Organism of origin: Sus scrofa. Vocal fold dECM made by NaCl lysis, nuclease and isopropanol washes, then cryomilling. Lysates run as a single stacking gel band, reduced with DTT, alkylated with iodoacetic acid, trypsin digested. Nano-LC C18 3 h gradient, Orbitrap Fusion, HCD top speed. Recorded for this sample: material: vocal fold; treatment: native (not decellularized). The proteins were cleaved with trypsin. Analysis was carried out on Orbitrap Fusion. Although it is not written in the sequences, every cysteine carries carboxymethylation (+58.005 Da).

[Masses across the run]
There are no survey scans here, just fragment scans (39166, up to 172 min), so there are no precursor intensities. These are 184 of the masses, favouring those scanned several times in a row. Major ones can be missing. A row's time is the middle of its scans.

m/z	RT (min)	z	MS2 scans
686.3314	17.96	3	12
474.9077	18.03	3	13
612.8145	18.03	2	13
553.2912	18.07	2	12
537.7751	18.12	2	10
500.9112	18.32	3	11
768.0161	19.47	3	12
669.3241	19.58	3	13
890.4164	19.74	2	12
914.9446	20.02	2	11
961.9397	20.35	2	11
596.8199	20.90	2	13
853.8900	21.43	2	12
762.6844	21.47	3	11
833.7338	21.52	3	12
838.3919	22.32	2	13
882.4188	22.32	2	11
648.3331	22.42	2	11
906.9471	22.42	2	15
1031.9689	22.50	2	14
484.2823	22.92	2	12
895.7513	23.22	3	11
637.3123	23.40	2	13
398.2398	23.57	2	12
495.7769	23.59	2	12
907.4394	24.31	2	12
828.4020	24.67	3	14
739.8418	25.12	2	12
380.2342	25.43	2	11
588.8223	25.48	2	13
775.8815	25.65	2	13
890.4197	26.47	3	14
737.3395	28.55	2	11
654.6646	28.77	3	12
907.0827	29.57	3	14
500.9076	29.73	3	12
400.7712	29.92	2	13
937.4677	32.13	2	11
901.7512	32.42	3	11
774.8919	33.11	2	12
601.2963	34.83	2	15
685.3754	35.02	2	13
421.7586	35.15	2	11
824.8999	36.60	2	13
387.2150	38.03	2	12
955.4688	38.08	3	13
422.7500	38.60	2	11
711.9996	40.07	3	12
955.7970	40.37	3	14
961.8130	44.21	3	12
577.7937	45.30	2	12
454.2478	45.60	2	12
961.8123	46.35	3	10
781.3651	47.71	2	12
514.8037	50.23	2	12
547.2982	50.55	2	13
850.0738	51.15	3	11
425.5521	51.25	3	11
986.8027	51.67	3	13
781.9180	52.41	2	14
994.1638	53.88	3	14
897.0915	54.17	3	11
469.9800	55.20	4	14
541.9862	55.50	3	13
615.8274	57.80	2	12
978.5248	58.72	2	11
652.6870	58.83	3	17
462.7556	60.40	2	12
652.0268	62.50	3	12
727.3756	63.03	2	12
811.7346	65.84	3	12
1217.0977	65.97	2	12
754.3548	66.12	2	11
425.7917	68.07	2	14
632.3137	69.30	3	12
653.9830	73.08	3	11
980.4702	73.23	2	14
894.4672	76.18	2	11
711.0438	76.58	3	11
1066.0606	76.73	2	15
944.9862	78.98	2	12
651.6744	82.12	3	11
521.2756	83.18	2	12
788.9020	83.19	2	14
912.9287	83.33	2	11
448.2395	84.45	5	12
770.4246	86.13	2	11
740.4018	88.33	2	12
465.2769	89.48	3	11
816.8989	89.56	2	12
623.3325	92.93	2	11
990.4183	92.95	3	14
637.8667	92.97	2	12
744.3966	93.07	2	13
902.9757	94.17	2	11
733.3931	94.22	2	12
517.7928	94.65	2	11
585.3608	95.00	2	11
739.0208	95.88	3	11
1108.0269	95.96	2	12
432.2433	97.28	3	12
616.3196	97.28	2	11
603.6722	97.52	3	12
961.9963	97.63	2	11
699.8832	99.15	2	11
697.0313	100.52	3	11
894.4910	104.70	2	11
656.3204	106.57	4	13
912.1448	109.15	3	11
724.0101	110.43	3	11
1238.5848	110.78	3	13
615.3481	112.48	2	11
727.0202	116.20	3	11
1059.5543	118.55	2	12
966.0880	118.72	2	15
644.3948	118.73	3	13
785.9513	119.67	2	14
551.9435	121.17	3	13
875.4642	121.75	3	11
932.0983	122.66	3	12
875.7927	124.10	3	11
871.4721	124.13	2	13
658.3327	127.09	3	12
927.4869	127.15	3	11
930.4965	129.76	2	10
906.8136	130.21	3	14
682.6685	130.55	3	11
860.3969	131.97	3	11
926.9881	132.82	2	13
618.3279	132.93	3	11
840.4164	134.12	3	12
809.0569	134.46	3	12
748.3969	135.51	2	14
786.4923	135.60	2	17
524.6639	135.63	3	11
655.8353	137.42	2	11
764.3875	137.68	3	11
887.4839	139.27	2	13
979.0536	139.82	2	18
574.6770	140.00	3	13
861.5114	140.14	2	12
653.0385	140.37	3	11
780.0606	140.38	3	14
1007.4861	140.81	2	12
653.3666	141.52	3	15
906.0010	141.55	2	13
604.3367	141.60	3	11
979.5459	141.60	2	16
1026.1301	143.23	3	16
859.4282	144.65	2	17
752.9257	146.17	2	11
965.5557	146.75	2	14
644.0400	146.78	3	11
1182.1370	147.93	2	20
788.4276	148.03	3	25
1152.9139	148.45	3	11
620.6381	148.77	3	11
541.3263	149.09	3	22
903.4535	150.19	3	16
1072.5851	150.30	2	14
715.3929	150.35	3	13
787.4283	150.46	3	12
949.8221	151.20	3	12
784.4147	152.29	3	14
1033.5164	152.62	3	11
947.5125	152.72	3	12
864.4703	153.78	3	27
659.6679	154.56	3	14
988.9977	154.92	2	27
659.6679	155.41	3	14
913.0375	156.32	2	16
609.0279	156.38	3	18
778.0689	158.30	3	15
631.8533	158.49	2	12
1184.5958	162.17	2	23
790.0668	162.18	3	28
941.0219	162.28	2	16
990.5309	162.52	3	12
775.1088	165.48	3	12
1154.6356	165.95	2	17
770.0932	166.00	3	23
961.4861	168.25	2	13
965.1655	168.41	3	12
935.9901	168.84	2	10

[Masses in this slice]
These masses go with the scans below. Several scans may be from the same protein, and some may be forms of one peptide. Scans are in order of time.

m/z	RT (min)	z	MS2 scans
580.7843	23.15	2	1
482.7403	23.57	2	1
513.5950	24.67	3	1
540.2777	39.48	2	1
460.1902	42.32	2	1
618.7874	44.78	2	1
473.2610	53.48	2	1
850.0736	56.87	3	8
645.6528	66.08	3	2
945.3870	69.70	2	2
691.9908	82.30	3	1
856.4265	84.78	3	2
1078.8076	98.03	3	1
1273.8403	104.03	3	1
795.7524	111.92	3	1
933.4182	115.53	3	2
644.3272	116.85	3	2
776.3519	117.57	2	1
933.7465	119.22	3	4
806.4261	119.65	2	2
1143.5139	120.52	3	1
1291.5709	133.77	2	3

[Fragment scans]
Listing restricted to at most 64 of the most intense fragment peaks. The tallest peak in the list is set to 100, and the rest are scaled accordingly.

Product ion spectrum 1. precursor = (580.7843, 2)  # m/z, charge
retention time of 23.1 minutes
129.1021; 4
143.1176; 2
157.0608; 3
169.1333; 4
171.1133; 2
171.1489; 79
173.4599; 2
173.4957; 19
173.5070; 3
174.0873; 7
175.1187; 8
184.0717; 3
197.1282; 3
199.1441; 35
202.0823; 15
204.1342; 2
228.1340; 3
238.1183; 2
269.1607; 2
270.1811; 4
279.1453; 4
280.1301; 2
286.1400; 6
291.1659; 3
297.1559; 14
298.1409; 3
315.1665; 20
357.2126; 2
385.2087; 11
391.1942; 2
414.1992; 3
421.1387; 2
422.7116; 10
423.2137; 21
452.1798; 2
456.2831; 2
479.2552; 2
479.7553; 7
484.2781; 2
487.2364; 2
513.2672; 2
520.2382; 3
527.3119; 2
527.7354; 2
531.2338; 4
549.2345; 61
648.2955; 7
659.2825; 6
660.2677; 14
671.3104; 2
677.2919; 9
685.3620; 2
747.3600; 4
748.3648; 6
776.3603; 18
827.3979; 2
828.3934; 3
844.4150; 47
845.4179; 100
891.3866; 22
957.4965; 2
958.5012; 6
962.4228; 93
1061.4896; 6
Suggested sequence: VVADVQPCSGK, confident, 99%
Protein: Fc gamma binding protein (FCGBP, A0A8D1ZJ65)
Labelled peaks: 204.1342 [y2], 291.1659 [y3], 452.1798 [y4], 549.2345 [y5], 677.2919 [y6], 776.3603 [y7], 891.3866 [y8], 962.4228 [y9], 1061.4896 [y10], 199.1441 [b2], 270.1811 [b3], 385.2087 [b4], 484.2781 [b5], 129.1021 [y1-H2O], 659.2825 [y6-H2O], 660.2677 [y6-NH3], 171.1489 [a2], 357.2126 [a4], 456.2831 [a5], 143.1176 [int. VA-CO], 171.1133 [int. VA], 228.1340 [int. VQ], 286.1400 [int. VAD], 414.1992 [int. ADVQ]
Probably mixed in: NSLPVQETDR, charge 2, m/z 579.79; its peaks: 175.1187 [y1], 202.0823 [b2], 315.1665 [b3], 391.1942 [y3], 520.2382 [y4], 648.2955 [y5], 747.3600 [y6], 844.4150 [y7], 957.4965 [y8]

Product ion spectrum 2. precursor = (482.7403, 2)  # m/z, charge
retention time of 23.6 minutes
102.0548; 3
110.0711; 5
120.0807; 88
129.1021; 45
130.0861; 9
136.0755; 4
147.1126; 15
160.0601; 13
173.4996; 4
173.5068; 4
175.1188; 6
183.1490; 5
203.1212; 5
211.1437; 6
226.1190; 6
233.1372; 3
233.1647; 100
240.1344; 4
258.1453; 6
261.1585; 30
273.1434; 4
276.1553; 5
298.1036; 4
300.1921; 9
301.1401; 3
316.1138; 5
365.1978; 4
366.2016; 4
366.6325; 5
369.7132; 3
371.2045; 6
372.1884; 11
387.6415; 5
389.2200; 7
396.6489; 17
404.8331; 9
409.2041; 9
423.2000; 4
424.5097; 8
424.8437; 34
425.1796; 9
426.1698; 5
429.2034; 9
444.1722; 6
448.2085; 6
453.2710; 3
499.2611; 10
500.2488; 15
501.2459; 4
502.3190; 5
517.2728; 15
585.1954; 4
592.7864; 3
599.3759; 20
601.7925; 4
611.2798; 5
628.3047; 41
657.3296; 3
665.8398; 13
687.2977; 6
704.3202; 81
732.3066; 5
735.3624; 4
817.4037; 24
Suggested sequence: FLDEAQNK, probable, 95%
Protein: protein-tyrosine-phosphatase (A0A4X1T1G8)
Labelled peaks: 147.1126 [y1], 817.4037 [y7], 409.2041 [y7²⁺], 261.1585 [b2], 704.3202 [b6], 129.1021 [y1-H2O], 130.0861 [y1-NH3], 371.2045 [y3-H2O], 372.1884 [y3-NH3], 687.2977 [b6-NH3], 233.1647 [a2], 298.1036 [int. DEA-H2O], 316.1138 [int. DEA], 444.1722 [int. DEAQ], 102.0548 [immonium E], 120.0807 [immonium F]

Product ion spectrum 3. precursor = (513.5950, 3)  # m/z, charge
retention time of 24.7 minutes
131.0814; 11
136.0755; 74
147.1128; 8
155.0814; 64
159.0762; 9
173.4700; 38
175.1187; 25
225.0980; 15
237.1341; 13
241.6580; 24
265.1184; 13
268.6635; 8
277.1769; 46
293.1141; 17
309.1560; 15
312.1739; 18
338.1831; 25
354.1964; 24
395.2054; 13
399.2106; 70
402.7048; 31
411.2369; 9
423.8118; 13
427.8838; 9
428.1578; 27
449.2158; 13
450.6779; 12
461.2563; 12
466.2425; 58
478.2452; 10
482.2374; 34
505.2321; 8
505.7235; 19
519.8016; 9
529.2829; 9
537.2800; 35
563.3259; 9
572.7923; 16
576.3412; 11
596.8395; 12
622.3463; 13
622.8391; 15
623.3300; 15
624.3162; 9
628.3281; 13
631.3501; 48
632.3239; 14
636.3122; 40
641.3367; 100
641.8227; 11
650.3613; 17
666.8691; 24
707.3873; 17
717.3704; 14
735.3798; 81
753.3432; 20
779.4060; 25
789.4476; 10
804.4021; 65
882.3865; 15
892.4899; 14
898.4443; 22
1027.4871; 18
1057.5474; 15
Suggested sequence: SAVHSPGVYELSHR, confident, 99%
Protein: Fc gamma binding protein (FCGBP, A0A8D1ZJ65)
Labelled peaks: 175.1187 [y1], 399.2106 [y3], 641.3367 [y5], 804.4021 [y6], 402.7048 [y6²⁺], 1057.5474 [y9], 572.7923 [y10²⁺], 427.8838 [y11³⁺], 159.0762 [b2], 395.2054 [b4], 482.2374 [b5], 636.3122 [b7], 735.3798 [b8], 898.4443 [b9], 1027.4871 [b10], 623.3300 [y5-H2O], 624.3162 [y5-NH3], 717.3704 [b8-H2O], 131.0814 [a2], 707.3873 [a8], 155.0814 [int. PG], 225.0980 [int. HS], 237.1341 [int. VH], 265.1184 [int. YE-CO], 293.1141 [int. YE], 338.1831 [int. LSH], 136.0755 [immonium Y]

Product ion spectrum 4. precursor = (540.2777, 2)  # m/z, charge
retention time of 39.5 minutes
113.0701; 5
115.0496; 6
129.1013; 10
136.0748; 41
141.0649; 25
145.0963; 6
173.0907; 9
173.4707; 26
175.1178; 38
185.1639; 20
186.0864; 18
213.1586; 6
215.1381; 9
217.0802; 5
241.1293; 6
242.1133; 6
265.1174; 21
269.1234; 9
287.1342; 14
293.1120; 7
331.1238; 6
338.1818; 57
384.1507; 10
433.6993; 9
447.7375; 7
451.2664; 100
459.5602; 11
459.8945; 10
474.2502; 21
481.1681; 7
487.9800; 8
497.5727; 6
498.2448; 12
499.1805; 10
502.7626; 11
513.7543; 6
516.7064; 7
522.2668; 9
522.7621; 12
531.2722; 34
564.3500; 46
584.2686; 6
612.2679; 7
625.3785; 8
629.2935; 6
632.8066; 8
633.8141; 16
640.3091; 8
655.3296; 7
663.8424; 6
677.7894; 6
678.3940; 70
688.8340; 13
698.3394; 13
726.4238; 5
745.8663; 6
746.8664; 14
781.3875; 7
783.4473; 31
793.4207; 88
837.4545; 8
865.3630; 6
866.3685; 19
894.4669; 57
Suggested sequence: GGATDNILYR, confident, 99%
Protein: Cytochrome c oxidase subunit 7A1, mitochondrial (COX7A1, Q8SPJ9)
Labelled peaks: 175.1178 [y1], 338.1818 [y2], 451.2664 [y3], 564.3500 [y4], 678.3940 [y5], 793.4207 [y6], 894.4669 [y7], 447.7375 [y7²⁺], 115.0496 [b2], 186.0864 [b3], 287.1342 [b4], 629.2935 [b7], 474.2502 [y8-H2O²⁺], 502.7626 [y9-H2O²⁺], 269.1234 [b4-H2O], 384.1507 [b5-H2O], 499.1805 [b6-NH3], 612.2679 [b7-NH3], 531.2722 [parent-H2O²⁺], 145.0963 [int. AT-CO], 173.0907 [int. AT], 217.0802 [int. TD], 331.1238 [int. TDN], 136.0748 [immonium Y]

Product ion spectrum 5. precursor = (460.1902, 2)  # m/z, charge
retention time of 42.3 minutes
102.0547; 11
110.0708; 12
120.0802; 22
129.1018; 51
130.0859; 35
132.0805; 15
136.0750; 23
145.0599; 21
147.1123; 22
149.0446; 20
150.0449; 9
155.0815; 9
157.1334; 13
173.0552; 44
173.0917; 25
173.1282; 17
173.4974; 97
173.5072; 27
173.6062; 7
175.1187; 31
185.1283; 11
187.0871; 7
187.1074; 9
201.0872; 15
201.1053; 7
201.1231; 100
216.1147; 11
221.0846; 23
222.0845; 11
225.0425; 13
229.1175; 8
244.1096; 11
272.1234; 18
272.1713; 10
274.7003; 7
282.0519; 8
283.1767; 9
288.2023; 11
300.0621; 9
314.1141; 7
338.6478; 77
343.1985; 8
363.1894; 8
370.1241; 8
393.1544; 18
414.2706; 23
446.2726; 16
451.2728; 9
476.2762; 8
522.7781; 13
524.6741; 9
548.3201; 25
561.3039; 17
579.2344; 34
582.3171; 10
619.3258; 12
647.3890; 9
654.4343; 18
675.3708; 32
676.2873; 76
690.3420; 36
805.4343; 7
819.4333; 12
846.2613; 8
Suggested sequence: DGAPWCGR, confident, 98%
Protein: LIM and cysteine-rich domains protein 1 (LMCD1, Q5PXT2)
Labelled peaks: 175.1187 [y1], 393.1544 [y3], 579.2344 [y4], 676.2873 [y5], 338.6478 [y5²⁺], 173.0552 [b2], 145.0599 [a2]
Probably mixed in: VGDVYIPR, charge 2, m/z 459.76; its peaks: 272.1234 [b3], 272.1713 [y2], 548.3201 [y4], 647.3890 [y5], 819.4333 [y7]

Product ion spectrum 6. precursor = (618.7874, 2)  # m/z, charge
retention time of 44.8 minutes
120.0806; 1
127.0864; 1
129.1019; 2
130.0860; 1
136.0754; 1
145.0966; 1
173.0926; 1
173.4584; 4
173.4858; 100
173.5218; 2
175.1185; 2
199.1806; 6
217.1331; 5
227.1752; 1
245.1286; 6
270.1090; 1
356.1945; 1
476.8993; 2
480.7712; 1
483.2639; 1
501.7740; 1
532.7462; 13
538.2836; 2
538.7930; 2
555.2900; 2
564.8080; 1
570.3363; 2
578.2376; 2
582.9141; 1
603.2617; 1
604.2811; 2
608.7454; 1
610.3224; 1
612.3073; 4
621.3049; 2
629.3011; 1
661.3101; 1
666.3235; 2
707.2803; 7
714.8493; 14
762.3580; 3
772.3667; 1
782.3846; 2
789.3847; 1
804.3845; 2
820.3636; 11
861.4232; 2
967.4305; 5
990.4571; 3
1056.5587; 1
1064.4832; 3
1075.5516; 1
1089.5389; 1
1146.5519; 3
Suggested sequence: ATPFIECNGAR, confident, 99%
Protein: Collagen type IV alpha 2 chain (COL4A2, A0A8D0V5T4)
Labelled peaks: 175.1185 [y1], 578.2376 [y5], 707.2803 [y6], 967.4305 [y8], 1064.4832 [y9], 532.7462 [y9²⁺], 173.0926 [b2], 820.3636 [b7], 145.0966 [a2], 120.0806 [immonium F]
Probably mixed in: LLSDPGQGVEVTGHYER, charge 3, m/z 619.64; its peaks: 227.1752 [b2], 604.2811 [y4], 661.3101 [y5], 762.3580 [y6], 861.4232 [y7], 1089.5389 [y9], 1146.5519 [y10]

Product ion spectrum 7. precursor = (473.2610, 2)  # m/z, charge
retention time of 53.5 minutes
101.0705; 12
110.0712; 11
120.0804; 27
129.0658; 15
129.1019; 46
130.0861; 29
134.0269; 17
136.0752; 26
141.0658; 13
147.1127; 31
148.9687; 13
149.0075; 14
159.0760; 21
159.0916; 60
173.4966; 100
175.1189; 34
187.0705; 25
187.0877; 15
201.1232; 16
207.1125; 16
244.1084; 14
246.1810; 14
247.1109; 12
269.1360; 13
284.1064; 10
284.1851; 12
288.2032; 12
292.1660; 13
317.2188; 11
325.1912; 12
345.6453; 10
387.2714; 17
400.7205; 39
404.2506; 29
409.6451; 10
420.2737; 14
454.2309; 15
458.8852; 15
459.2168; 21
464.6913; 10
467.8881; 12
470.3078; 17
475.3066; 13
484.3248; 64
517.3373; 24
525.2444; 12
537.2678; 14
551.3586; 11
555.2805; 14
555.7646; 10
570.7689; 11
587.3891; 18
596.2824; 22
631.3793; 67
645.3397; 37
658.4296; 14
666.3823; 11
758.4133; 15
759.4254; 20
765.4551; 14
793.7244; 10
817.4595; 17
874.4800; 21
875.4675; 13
Suggested sequence: AGWNLSAVK, confident, 99%
Protein: CD5 molecule like (CD5L, F1RN76)
Labelled peaks: 147.1127 [y1], 246.1810 [y2], 317.2188 [y3], 404.2506 [y4], 517.3373 [y5], 631.3793 [y6], 817.4595 [y7], 874.4800 [y8], 129.0658 [b2], 129.1019 [y1-H2O], 130.0861 [y1-NH3], 400.7205 [y7-NH3²⁺], 525.2444 [b5-NH3], 101.0705 [a2], 159.0916 [immonium W]

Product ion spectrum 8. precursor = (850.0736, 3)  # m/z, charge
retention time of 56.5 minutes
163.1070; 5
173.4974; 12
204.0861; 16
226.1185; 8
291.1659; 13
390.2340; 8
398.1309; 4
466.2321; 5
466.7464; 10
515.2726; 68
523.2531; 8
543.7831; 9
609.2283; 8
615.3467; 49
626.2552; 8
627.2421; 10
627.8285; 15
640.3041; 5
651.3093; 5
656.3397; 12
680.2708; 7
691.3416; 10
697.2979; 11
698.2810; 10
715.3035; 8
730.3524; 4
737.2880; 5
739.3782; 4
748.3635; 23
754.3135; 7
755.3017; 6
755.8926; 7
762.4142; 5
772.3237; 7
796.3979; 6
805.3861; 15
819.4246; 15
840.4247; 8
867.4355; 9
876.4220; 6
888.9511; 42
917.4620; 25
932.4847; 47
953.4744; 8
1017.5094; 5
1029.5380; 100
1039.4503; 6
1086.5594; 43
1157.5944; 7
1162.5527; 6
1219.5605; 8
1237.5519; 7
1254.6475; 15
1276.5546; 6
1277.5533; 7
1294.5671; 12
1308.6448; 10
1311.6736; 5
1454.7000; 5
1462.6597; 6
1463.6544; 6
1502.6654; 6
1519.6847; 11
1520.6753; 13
Suggested sequence: none found

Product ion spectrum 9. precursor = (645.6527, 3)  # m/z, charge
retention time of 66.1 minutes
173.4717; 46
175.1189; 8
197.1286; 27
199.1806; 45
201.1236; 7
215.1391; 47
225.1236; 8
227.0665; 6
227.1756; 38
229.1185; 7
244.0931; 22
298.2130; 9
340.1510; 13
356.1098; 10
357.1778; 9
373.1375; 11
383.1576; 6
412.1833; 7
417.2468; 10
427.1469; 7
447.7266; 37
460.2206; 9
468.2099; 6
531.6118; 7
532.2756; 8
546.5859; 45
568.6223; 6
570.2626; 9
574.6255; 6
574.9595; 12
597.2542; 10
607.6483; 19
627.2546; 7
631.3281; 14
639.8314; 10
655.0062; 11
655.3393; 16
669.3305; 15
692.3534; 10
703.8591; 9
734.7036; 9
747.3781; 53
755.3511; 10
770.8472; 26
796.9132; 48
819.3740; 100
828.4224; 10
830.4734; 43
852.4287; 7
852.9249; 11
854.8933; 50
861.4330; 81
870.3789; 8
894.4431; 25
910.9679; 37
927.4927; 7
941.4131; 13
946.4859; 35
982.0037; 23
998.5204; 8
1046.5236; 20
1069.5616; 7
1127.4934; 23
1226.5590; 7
Suggested sequence: LLAPGQEVWADKYCQR, confident, 99%
Protein: Fc gamma binding protein (FCGBP, A0A8D1ZJ65)
Labelled peaks: 175.1189 [y1], 627.2546 [y4], 755.3511 [y5], 870.3789 [y6], 941.4131 [y7], 1127.4934 [y8], 1226.5590 [y9], 770.8472 [y12²⁺], 819.3740 [y13²⁺], 546.5859 [y13³⁺], 854.8933 [y14²⁺], 570.2626 [y14³⁺], 227.1756 [b2], 298.2130 [b3], 199.1806 [a2], 357.1778 [int. QEV], 412.1833 [int. PGQE]
Probably mixed in: EIDQEAAVEVSQLRDPQHDLER, charge 4, m/z 645.07; its peaks: 417.2468 [y3], 532.2756 [y4], 669.3305 [y5], 894.4431 [y7]

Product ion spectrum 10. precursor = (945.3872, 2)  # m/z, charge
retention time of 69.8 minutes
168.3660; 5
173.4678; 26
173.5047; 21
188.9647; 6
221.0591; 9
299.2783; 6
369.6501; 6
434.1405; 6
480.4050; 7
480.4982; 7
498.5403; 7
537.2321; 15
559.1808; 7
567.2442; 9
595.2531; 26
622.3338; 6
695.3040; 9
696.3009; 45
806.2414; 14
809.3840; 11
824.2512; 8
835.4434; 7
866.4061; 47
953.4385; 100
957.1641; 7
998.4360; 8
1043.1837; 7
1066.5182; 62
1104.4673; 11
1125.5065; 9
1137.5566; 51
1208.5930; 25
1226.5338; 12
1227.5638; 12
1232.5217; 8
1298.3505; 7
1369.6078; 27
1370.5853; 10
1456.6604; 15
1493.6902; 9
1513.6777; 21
Suggested sequence: SCQGSCAALSGLTGCTTR, confident, 99%
Protein: Fc gamma binding protein (FCGBP, A0A8D1ZJ65)
Labelled peaks: 595.2531 [y5], 696.3009 [y6], 809.3840 [y7], 866.4061 [y8], 953.4385 [y9], 1066.5182 [y10], 1137.5566 [y11], 1208.5930 [y12], 1369.6078 [y13], 1456.6604 [y14], 1513.6777 [y15], 434.1405 [b4], 824.2512 [b8], 806.2414 [b8-H2O], 221.0591 [a2]

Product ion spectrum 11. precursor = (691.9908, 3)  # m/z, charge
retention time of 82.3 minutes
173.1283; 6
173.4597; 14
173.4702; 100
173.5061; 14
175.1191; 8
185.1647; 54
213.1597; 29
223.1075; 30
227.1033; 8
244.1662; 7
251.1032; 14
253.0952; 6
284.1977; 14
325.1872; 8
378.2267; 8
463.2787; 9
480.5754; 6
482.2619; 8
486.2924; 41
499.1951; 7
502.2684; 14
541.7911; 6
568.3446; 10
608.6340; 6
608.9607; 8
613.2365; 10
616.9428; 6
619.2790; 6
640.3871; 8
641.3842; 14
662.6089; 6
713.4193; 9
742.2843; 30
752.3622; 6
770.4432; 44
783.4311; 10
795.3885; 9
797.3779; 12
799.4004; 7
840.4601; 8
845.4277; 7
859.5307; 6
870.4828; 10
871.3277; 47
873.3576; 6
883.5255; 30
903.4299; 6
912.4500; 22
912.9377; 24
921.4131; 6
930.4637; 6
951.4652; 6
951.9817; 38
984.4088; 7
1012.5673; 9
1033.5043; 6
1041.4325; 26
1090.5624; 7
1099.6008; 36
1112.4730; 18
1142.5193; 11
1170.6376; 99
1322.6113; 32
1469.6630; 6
Suggested sequence: YSPEKFPLAGLEENYCR, confident, 99%
Protein: Plasminogen (PLG, P06867)
Labelled peaks: 175.1191 [y1], 499.1951 [y3], 613.2365 [y4], 742.2843 [y5], 871.3277 [y6], 984.4088 [y7], 1041.4325 [y8], 1112.4730 [y9], 1322.6113 [y11], 1469.6630 [y12], 799.4004 [y13²⁺], 912.4500 [y15²⁺], 251.1032 [b2], 752.3622 [b6], 1090.5624 [b10], 903.4299 [y15-H2O²⁺], 223.1075 [a2], 502.2684 [int. PEKF]

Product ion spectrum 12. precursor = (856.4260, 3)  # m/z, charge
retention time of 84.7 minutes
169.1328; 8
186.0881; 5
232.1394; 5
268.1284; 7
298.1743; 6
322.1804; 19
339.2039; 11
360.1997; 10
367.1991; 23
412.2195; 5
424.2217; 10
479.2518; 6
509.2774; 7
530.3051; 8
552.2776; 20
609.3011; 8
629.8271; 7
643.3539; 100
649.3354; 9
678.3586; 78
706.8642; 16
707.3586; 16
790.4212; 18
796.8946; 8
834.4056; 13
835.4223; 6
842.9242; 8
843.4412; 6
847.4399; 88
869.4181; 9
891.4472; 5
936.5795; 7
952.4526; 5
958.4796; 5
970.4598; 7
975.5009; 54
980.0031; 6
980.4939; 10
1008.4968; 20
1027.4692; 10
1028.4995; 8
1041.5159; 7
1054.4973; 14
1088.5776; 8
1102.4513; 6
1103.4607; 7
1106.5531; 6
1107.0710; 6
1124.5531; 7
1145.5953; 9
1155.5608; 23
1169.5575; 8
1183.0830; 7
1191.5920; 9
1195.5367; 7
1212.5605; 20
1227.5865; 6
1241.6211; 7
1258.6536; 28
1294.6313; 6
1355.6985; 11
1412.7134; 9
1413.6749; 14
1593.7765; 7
Suggested sequence: GQP[+15.9949]GPVGPQGYTGPP[+15.9949]GLQGFP[+15.9949]GLQGR, likely, 70%
Protein: Collagen type IV alpha 2 chain (COL4A2, A0A8D0V5T4), if the peptide is right
Labelled peaks: 232.1394 [y2], 360.1997 [y3], 530.3051 [y5], 643.3539 [y6], 322.1804 [y6²⁺], 790.4212 [y7], 847.4399 [y8], 424.2217 [y8²⁺], 975.5009 [y9], 1088.5776 [y10], 1145.5953 [y11], 1258.6536 [y12], 629.8271 [y12²⁺], 1355.6985 [y13], 678.3586 [y13²⁺], 1412.7134 [y14], 706.8642 [y14²⁺], 980.0031 [y19²⁺], 1008.4968 [y20²⁺], 1106.5531 [y22²⁺], 1191.5920 [y24²⁺], 186.0881 [b2], 552.2776 [b6], 609.3011 [b7], 834.4056 [b9], 891.4472 [b10], 1054.4973 [b11], 1155.5608 [b12], 1212.5605 [b13], 958.4796 [y9-NH3], 1241.6211 [y12-NH3], 1183.0830 [y24-NH3²⁺], 1195.5367 [b13-NH3], 268.1284 [int. P[+15.9949]GP], 367.1991 [int. P[+15.9949]GPV], 412.2195 [int. P[+15.9949]GLQ]

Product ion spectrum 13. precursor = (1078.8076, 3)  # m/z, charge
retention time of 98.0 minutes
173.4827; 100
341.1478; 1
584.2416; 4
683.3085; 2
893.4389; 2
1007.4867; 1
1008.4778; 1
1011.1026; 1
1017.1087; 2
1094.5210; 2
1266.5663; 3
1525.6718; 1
Suggested sequence: VSPNELCAGHLAGGIDSCQGDSGGPLVCFEK, possible, 60%
Protein: Plasminogen (PLG, P06867), if the peptide is right
Labelled peaks: 584.2416 [y4], 683.3085 [y5], 893.4389 [y7], 1007.4867 [y9], 1094.5210 [y10], 1266.5663 [y12]

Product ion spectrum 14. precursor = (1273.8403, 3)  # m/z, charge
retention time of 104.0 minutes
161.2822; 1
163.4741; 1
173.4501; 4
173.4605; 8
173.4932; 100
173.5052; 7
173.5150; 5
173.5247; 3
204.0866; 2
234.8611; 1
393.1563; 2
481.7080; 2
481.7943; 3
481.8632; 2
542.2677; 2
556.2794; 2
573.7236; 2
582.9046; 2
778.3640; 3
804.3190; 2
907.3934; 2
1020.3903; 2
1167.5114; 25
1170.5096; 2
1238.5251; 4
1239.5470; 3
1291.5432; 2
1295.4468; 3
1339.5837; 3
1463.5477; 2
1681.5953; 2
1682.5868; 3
Suggested sequence: VPGSSQSCSEGCGPAGCPVCLAEETAPYESLNACGR, probable, 90%
Protein: Fc gamma binding protein (FCGBP, A0A8D1ZJ65)
Labelled peaks: 393.1563 [y3], 778.3640 [y7], 907.3934 [y8], 1167.5114 [y10], 1238.5251 [y11], 1339.5837 [y12], 1291.5432 [y24²⁺], 556.2794 [b6], 804.3190 [b8], 1020.3903 [b10], 1295.4468 [b13], 1463.5477 [b15], 1681.5953 [b17], 542.2677 [int. PVCLA], 1682.5868 [b17 13C]

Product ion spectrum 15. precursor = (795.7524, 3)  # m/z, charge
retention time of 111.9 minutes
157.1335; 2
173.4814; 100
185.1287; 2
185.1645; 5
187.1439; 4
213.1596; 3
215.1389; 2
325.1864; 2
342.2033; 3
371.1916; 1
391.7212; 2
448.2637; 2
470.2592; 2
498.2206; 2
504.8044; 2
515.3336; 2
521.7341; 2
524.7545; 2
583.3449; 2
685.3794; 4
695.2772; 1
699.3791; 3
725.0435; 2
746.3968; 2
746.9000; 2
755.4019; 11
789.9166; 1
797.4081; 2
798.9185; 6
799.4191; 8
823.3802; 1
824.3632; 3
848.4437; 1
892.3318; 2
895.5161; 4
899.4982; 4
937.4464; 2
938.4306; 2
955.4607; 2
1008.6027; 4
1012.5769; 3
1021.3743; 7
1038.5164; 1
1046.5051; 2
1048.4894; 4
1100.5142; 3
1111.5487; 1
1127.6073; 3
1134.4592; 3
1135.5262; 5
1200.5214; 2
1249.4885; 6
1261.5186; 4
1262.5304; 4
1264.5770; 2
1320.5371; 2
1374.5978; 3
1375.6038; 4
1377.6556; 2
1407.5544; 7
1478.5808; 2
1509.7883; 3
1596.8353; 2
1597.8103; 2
Suggested sequence: RPAFVNPLILESPEEEELFR, probable, 90%
Protein: Acyl-CoA thioesterase 9 (ACOT9, A0A8W4FG64)
Labelled peaks: 1048.4894 [y8], 524.7545 [y8²⁺], 1135.5262 [y9], 1264.5770 [y10], 1377.6556 [y11], 685.3794 [b6], 391.7212 [b7²⁺], 895.5161 [b8], 448.2637 [b8²⁺], 1008.6027 [b9], 504.8044 [b9²⁺]

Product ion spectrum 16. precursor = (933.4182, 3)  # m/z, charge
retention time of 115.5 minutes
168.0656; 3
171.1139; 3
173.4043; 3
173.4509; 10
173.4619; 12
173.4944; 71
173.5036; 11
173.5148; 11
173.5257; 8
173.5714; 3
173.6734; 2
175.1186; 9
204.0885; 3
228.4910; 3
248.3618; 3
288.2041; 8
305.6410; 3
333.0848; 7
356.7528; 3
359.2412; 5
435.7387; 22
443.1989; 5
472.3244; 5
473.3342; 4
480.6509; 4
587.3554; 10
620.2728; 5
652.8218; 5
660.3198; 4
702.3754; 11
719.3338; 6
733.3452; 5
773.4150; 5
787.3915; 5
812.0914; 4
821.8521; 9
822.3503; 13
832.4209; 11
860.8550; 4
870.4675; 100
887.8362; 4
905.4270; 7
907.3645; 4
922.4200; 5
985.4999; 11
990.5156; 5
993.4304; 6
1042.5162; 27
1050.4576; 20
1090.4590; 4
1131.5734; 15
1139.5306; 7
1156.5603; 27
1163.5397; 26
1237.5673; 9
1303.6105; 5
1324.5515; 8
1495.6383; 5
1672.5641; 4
Suggested sequence: VPGSYSGALCGLCGNFNGDPADDLALR, confident, 99%
Protein: Fc gamma binding protein (FCGBP, A0A8D1ZJ65)
Labelled peaks: 175.1186 [y1], 288.2041 [y2], 359.2412 [y3], 472.3244 [y4], 587.3554 [y5], 702.3754 [y6], 773.4150 [y7], 870.4675 [y8], 435.7387 [y8²⁺], 985.4999 [y9], 1042.5162 [y10], 1156.5603 [y11], 1303.6105 [y12], 719.3338 [b8], 832.4209 [b9], 993.4304 [b10], 1050.4576 [b11], 1163.5397 [b12], 1324.5515 [b13], 1495.6383 [b15], 1139.5306 [y11-NH3], 171.1139 [int. GL], 333.0848 [int. CGN]

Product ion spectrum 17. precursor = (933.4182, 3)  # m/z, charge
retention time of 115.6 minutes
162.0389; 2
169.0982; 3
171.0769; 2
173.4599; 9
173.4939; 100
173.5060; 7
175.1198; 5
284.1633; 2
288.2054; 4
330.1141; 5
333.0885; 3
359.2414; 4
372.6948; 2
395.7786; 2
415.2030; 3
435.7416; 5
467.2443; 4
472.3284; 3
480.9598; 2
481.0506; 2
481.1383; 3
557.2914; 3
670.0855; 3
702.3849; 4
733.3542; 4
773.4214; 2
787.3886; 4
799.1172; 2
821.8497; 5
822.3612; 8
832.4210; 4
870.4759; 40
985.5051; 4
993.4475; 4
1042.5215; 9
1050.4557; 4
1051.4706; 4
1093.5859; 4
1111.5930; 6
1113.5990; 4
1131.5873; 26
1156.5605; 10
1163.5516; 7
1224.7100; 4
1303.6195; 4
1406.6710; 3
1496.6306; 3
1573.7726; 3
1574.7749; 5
The same precursor as scan 16 and at about the same time. Recurring here: that scan's y6, y7, y8, y8²⁺, y9, y10, y11 and y12.
Suggested sequence: VPGSYSGALCGLCGNFNGDPADDLALR, confident, 99%
Protein: Fc gamma binding protein (FCGBP, A0A8D1ZJ65)
Labelled peaks: 175.1198 [y1], 288.2054 [y2], 359.2414 [y3], 472.3284 [y4], 702.3849 [y6], 773.4214 [y7], 870.4759 [y8], 435.7416 [y8²⁺], 985.5051 [y9], 1042.5215 [y10], 1156.5605 [y11], 1303.6195 [y12], 832.4210 [b9], 993.4475 [b10], 1050.4557 [b11], 1163.5516 [b12], 333.0885 [int. CGN]

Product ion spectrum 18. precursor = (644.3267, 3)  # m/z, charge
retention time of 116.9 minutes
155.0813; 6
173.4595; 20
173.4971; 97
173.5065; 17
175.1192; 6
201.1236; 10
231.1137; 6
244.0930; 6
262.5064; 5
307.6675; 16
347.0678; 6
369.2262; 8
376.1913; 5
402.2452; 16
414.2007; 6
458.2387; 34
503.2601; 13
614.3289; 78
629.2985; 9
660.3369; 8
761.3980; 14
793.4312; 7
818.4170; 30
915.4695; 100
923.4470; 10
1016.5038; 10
Suggested sequence: GGADLFVENLPGFPDNIR, probable, 90%
Protein: Adipocyte plasma membrane-associated protein (APMAP, A0A287A6K7)
Labelled peaks: 175.1192 [y1], 402.2452 [y3], 614.3289 [y5], 307.6675 [y5²⁺], 761.3980 [y6], 818.4170 [y7], 915.4695 [y8], 458.2387 [y8²⁺], 414.2007 [b5], 660.3369 [b7], 1016.5038 [b10], 155.0813 [int. PG], 244.0930 [int. EN]

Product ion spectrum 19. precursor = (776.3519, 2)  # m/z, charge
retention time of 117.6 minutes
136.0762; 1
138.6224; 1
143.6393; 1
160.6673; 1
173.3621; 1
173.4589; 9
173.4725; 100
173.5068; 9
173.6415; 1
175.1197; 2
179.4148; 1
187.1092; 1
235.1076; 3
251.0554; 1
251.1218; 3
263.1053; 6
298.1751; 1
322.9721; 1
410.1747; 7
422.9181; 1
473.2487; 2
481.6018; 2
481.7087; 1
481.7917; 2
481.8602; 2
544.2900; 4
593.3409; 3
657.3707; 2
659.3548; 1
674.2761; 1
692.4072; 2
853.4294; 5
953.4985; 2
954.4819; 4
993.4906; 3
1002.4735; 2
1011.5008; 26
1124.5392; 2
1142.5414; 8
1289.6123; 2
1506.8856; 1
Suggested sequence: FDFMGTCVYALAR, confident, 99%
Protein: Fc gamma binding protein (FCGBP, A0A8D1ZJ65)
Labelled peaks: 175.1197 [y1], 593.3409 [y5], 692.4072 [y6], 853.4294 [y7], 954.4819 [y8], 1011.5008 [y9], 1142.5414 [y10], 1289.6123 [y11], 263.1053 [b2], 410.1747 [b3], 993.4906 [y9-H2O], 1124.5392 [y10-H2O], 235.1076 [a2], 136.0762 [immonium Y]

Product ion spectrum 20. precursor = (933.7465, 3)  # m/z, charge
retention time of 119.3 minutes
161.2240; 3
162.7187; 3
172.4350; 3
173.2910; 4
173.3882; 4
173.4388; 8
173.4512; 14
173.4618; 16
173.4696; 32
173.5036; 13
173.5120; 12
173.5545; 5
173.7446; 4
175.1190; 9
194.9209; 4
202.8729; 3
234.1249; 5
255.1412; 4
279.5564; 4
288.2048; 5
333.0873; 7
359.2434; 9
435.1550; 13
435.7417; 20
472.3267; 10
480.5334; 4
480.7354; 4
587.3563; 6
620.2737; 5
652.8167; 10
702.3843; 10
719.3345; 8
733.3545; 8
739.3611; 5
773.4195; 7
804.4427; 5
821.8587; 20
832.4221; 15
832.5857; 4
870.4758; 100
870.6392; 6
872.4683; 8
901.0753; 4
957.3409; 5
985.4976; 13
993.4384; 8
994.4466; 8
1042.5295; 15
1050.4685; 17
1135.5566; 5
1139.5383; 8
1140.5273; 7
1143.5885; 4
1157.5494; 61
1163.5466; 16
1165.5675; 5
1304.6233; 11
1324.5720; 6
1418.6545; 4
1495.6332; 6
Relative to scan 16, this peptide measures about 0.98 Da heavier. The peaks in common include that scan's y4, y5, y6, y7, y8, y8²⁺, y9 and y10. Moved by the same mass: scan 16's y11 to 1157.5494, y12 to 1304.6233.
Suggested sequence: VPGSYSGALCGLCGNFN[+0.9840]GDPADDLALR, confident, 99%
Protein: Fc gamma binding protein (FCGBP, A0A8D1ZJ65)
Labelled peaks: 175.1190 [y1], 288.2048 [y2], 359.2434 [y3], 472.3267 [y4], 587.3563 [y5], 702.3843 [y6], 773.4195 [y7], 870.4758 [y8], 435.7417 [y8²⁺], 985.4976 [y9], 1042.5295 [y10], 1157.5494 [y11], 1304.6233 [y12], 652.8167 [y12²⁺], 1418.6545 [y13], 719.3345 [b8], 832.4221 [b9], 993.4384 [b10], 1050.4685 [b11], 1163.5466 [b12], 1324.5720 [b13], 1495.6332 [b15], 1139.5383 [y11-H2O], 1140.5273 [y11-NH3], 1135.5566 [a12], 333.0873 [int. CGN], 435.1550 [int. FN[+0.9840]GD], 994.4466 [b10 13C]

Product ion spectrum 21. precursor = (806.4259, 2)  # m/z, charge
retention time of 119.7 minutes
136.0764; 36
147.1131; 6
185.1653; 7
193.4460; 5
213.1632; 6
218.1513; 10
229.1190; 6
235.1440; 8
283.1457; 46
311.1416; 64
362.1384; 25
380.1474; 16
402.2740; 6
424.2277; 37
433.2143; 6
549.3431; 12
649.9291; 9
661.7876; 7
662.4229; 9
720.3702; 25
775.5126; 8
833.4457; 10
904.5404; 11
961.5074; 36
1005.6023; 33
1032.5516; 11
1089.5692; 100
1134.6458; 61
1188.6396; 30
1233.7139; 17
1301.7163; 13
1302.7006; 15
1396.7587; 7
Suggested sequence: YFLVGAGAIGCELLK, confident, 99%
Protein: Ubiquitin-like modifier-activating enzyme 1 (UBA1, A0A5K1U589)
Labelled peaks: 147.1131 [y1], 720.3702 [y6], 833.4457 [y7], 961.5074 [y9], 1032.5516 [y10], 1089.5692 [y11], 1188.6396 [y12], 1301.7163 [y13], 311.1416 [b2], 424.2277 [b3], 283.1457 [a2], 185.1653 [int. LV-CO], 213.1632 [int. LV], 136.0764 [immonium Y]
Probably mixed in: ESYVETELIFALAK, charge 2, m/z 806.93; its peaks: 218.1513 [y2], 380.1474 [b3], 402.2740 [y4], 549.3431 [y5], 775.5126 [y7], 1005.6023 [y9], 1134.6458 [y10], 1233.7139 [y11]

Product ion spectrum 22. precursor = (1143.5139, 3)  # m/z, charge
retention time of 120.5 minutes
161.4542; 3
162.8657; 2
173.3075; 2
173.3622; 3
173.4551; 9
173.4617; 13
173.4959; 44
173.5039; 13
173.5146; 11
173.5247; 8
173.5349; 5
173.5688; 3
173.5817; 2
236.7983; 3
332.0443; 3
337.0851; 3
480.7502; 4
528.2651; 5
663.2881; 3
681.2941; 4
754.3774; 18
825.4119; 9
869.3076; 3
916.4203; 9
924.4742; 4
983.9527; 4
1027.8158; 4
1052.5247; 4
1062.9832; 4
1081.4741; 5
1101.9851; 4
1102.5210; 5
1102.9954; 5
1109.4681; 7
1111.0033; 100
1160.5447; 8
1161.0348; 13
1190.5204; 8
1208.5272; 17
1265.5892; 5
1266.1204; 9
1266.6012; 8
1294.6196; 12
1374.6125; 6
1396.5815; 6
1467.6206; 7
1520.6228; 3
Suggested sequence: YEGPSFCGPLVPGTGGPFADCHAQVAPESFFK, probable, 90%
Protein: Fc gamma binding protein (FCGBP, A0A8D1ZJ65)
Labelled peaks: 754.3774 [y6], 825.4119 [y7], 924.4742 [y8], 1052.5247 [y9], 1111.0033 [y21²⁺], 1160.5447 [y22²⁺], 1265.5892 [y24²⁺], 1374.6125 [y26²⁺], 681.2941 [b6], 1109.4681 [b10], 1208.5272 [b11], 1101.9851 [y21-H2O²⁺], 663.2881 [b6-H2O], 1190.5204 [b11-H2O]

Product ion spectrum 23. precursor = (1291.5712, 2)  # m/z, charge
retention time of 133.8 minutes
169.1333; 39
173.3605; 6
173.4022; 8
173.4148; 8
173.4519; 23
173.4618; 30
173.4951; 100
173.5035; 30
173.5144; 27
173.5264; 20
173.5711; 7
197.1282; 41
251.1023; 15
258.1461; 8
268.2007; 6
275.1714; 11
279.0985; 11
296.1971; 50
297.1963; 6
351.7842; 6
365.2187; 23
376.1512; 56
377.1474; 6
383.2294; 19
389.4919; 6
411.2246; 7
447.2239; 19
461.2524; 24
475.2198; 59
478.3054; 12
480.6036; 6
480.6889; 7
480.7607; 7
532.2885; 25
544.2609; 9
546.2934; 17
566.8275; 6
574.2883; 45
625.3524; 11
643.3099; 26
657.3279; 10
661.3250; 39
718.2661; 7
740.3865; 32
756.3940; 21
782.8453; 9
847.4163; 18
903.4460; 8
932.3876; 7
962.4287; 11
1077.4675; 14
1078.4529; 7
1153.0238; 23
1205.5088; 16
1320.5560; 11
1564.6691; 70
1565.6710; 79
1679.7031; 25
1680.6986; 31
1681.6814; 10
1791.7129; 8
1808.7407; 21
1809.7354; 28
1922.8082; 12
Suggested sequence: DYPVVSIEDPFDQDDWEAWQK, confident, 99%
Protein: phosphopyruvate hydratase (A0A4X1W8R1)
Labelled peaks: 275.1714 [y2], 461.2524 [y3], 532.2885 [y4], 847.4163 [y6], 962.4287 [y7], 1077.4675 [y8], 1320.5560 [y10], 1564.6691 [y12], 782.8453 [y12²⁺], 1679.7031 [y13], 1808.7407 [y14], 279.0985 [b2], 376.1512 [b3], 475.2198 [b4], 574.2883 [b5], 661.3250 [b6], 903.4460 [b8], 258.1461 [y2-NH3], 1791.7129 [y14-NH3], 643.3099 [b6-H2O], 756.3940 [b7-H2O], 251.1023 [a2], 447.2239 [a4], 546.2934 [a5], 169.1333 [int. PV-CO], 197.1282 [int. PV], 296.1971 [int. PVV], 383.2294 [int. PVVS], 625.3524 [int. PVVSIE], 718.2661 [int. PFDQDD], 1565.6710 [y12 13C], 1680.6986 [y13 13C], 1809.7354 [y14 13C]

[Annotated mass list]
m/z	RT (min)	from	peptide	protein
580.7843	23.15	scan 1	VVADVQPCSGK	FCGBP
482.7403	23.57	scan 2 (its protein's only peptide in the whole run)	FLDEAQNK	protein-tyrosine-phosphatase (A0A4X1T1G8) (rests on one peptide)
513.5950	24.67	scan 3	SAVHSPGVYELSHR	FCGBP
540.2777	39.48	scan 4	GGATDNILYR	COX7A1
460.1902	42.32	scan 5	DGAPWCGR	LMCD1
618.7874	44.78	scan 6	ATPFIECNGAR	COL4A2
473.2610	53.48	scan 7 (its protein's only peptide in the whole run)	AGWNLSAVK	CD5L (rests on one peptide)
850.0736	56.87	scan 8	unlabelled	-
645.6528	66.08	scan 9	LLAPGQEVWADKYCQR	FCGBP
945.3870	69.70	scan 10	SCQGSCAALSGLTGCTTR	FCGBP
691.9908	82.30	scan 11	YSPEKFPLAGLEENYCR	PLG
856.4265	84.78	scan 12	GQP[+15.9949]GPVGPQGYTGPP[+15.9949]GLQGFP[+15.9949]GLQGR (uncertain)	COL4A2, if the peptide is right
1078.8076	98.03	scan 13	VSPNELCAGHLAGGIDSCQGDSGGPLVCFEK (uncertain)	PLG, if the peptide is right
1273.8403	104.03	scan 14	VPGSSQSCSEGCGPAGCPVCLAEETAPYESLNACGR	FCGBP
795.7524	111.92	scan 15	RPAFVNPLILESPEEEELFR	ACOT9
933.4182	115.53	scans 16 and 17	VPGSYSGALCGLCGNFNGDPADDLALR	FCGBP
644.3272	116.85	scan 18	GGADLFVENLPGFPDNIR	APMAP
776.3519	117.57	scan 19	FDFMGTCVYALAR	FCGBP
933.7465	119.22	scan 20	VPGSYSGALCGLCGNFN[+0.9840]GDPADDLALR	FCGBP
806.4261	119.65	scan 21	YFLVGAGAIGCELLK	UBA1
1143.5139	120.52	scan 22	YEGPSFCGPLVPGTGGPFADCHAQVAPESFFK	FCGBP
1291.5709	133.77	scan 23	DYPVVSIEDPFDQDDWEAWQK	phosphopyruvate hydratase (A0A4X1W8R1)

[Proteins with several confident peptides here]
- Scans 1, 3, 9, 10, 14, 16, 17, 19, 20 and 22: 8 peptides of Fc gamma binding protein (FCGBP, A0A8D1ZJ65). These scans cover residues 364-379, 548-574, 825-837, 1428-1459, 2171-2206, 2287-2304, 2405-2418 and 2431-2441 of its 2559 residues.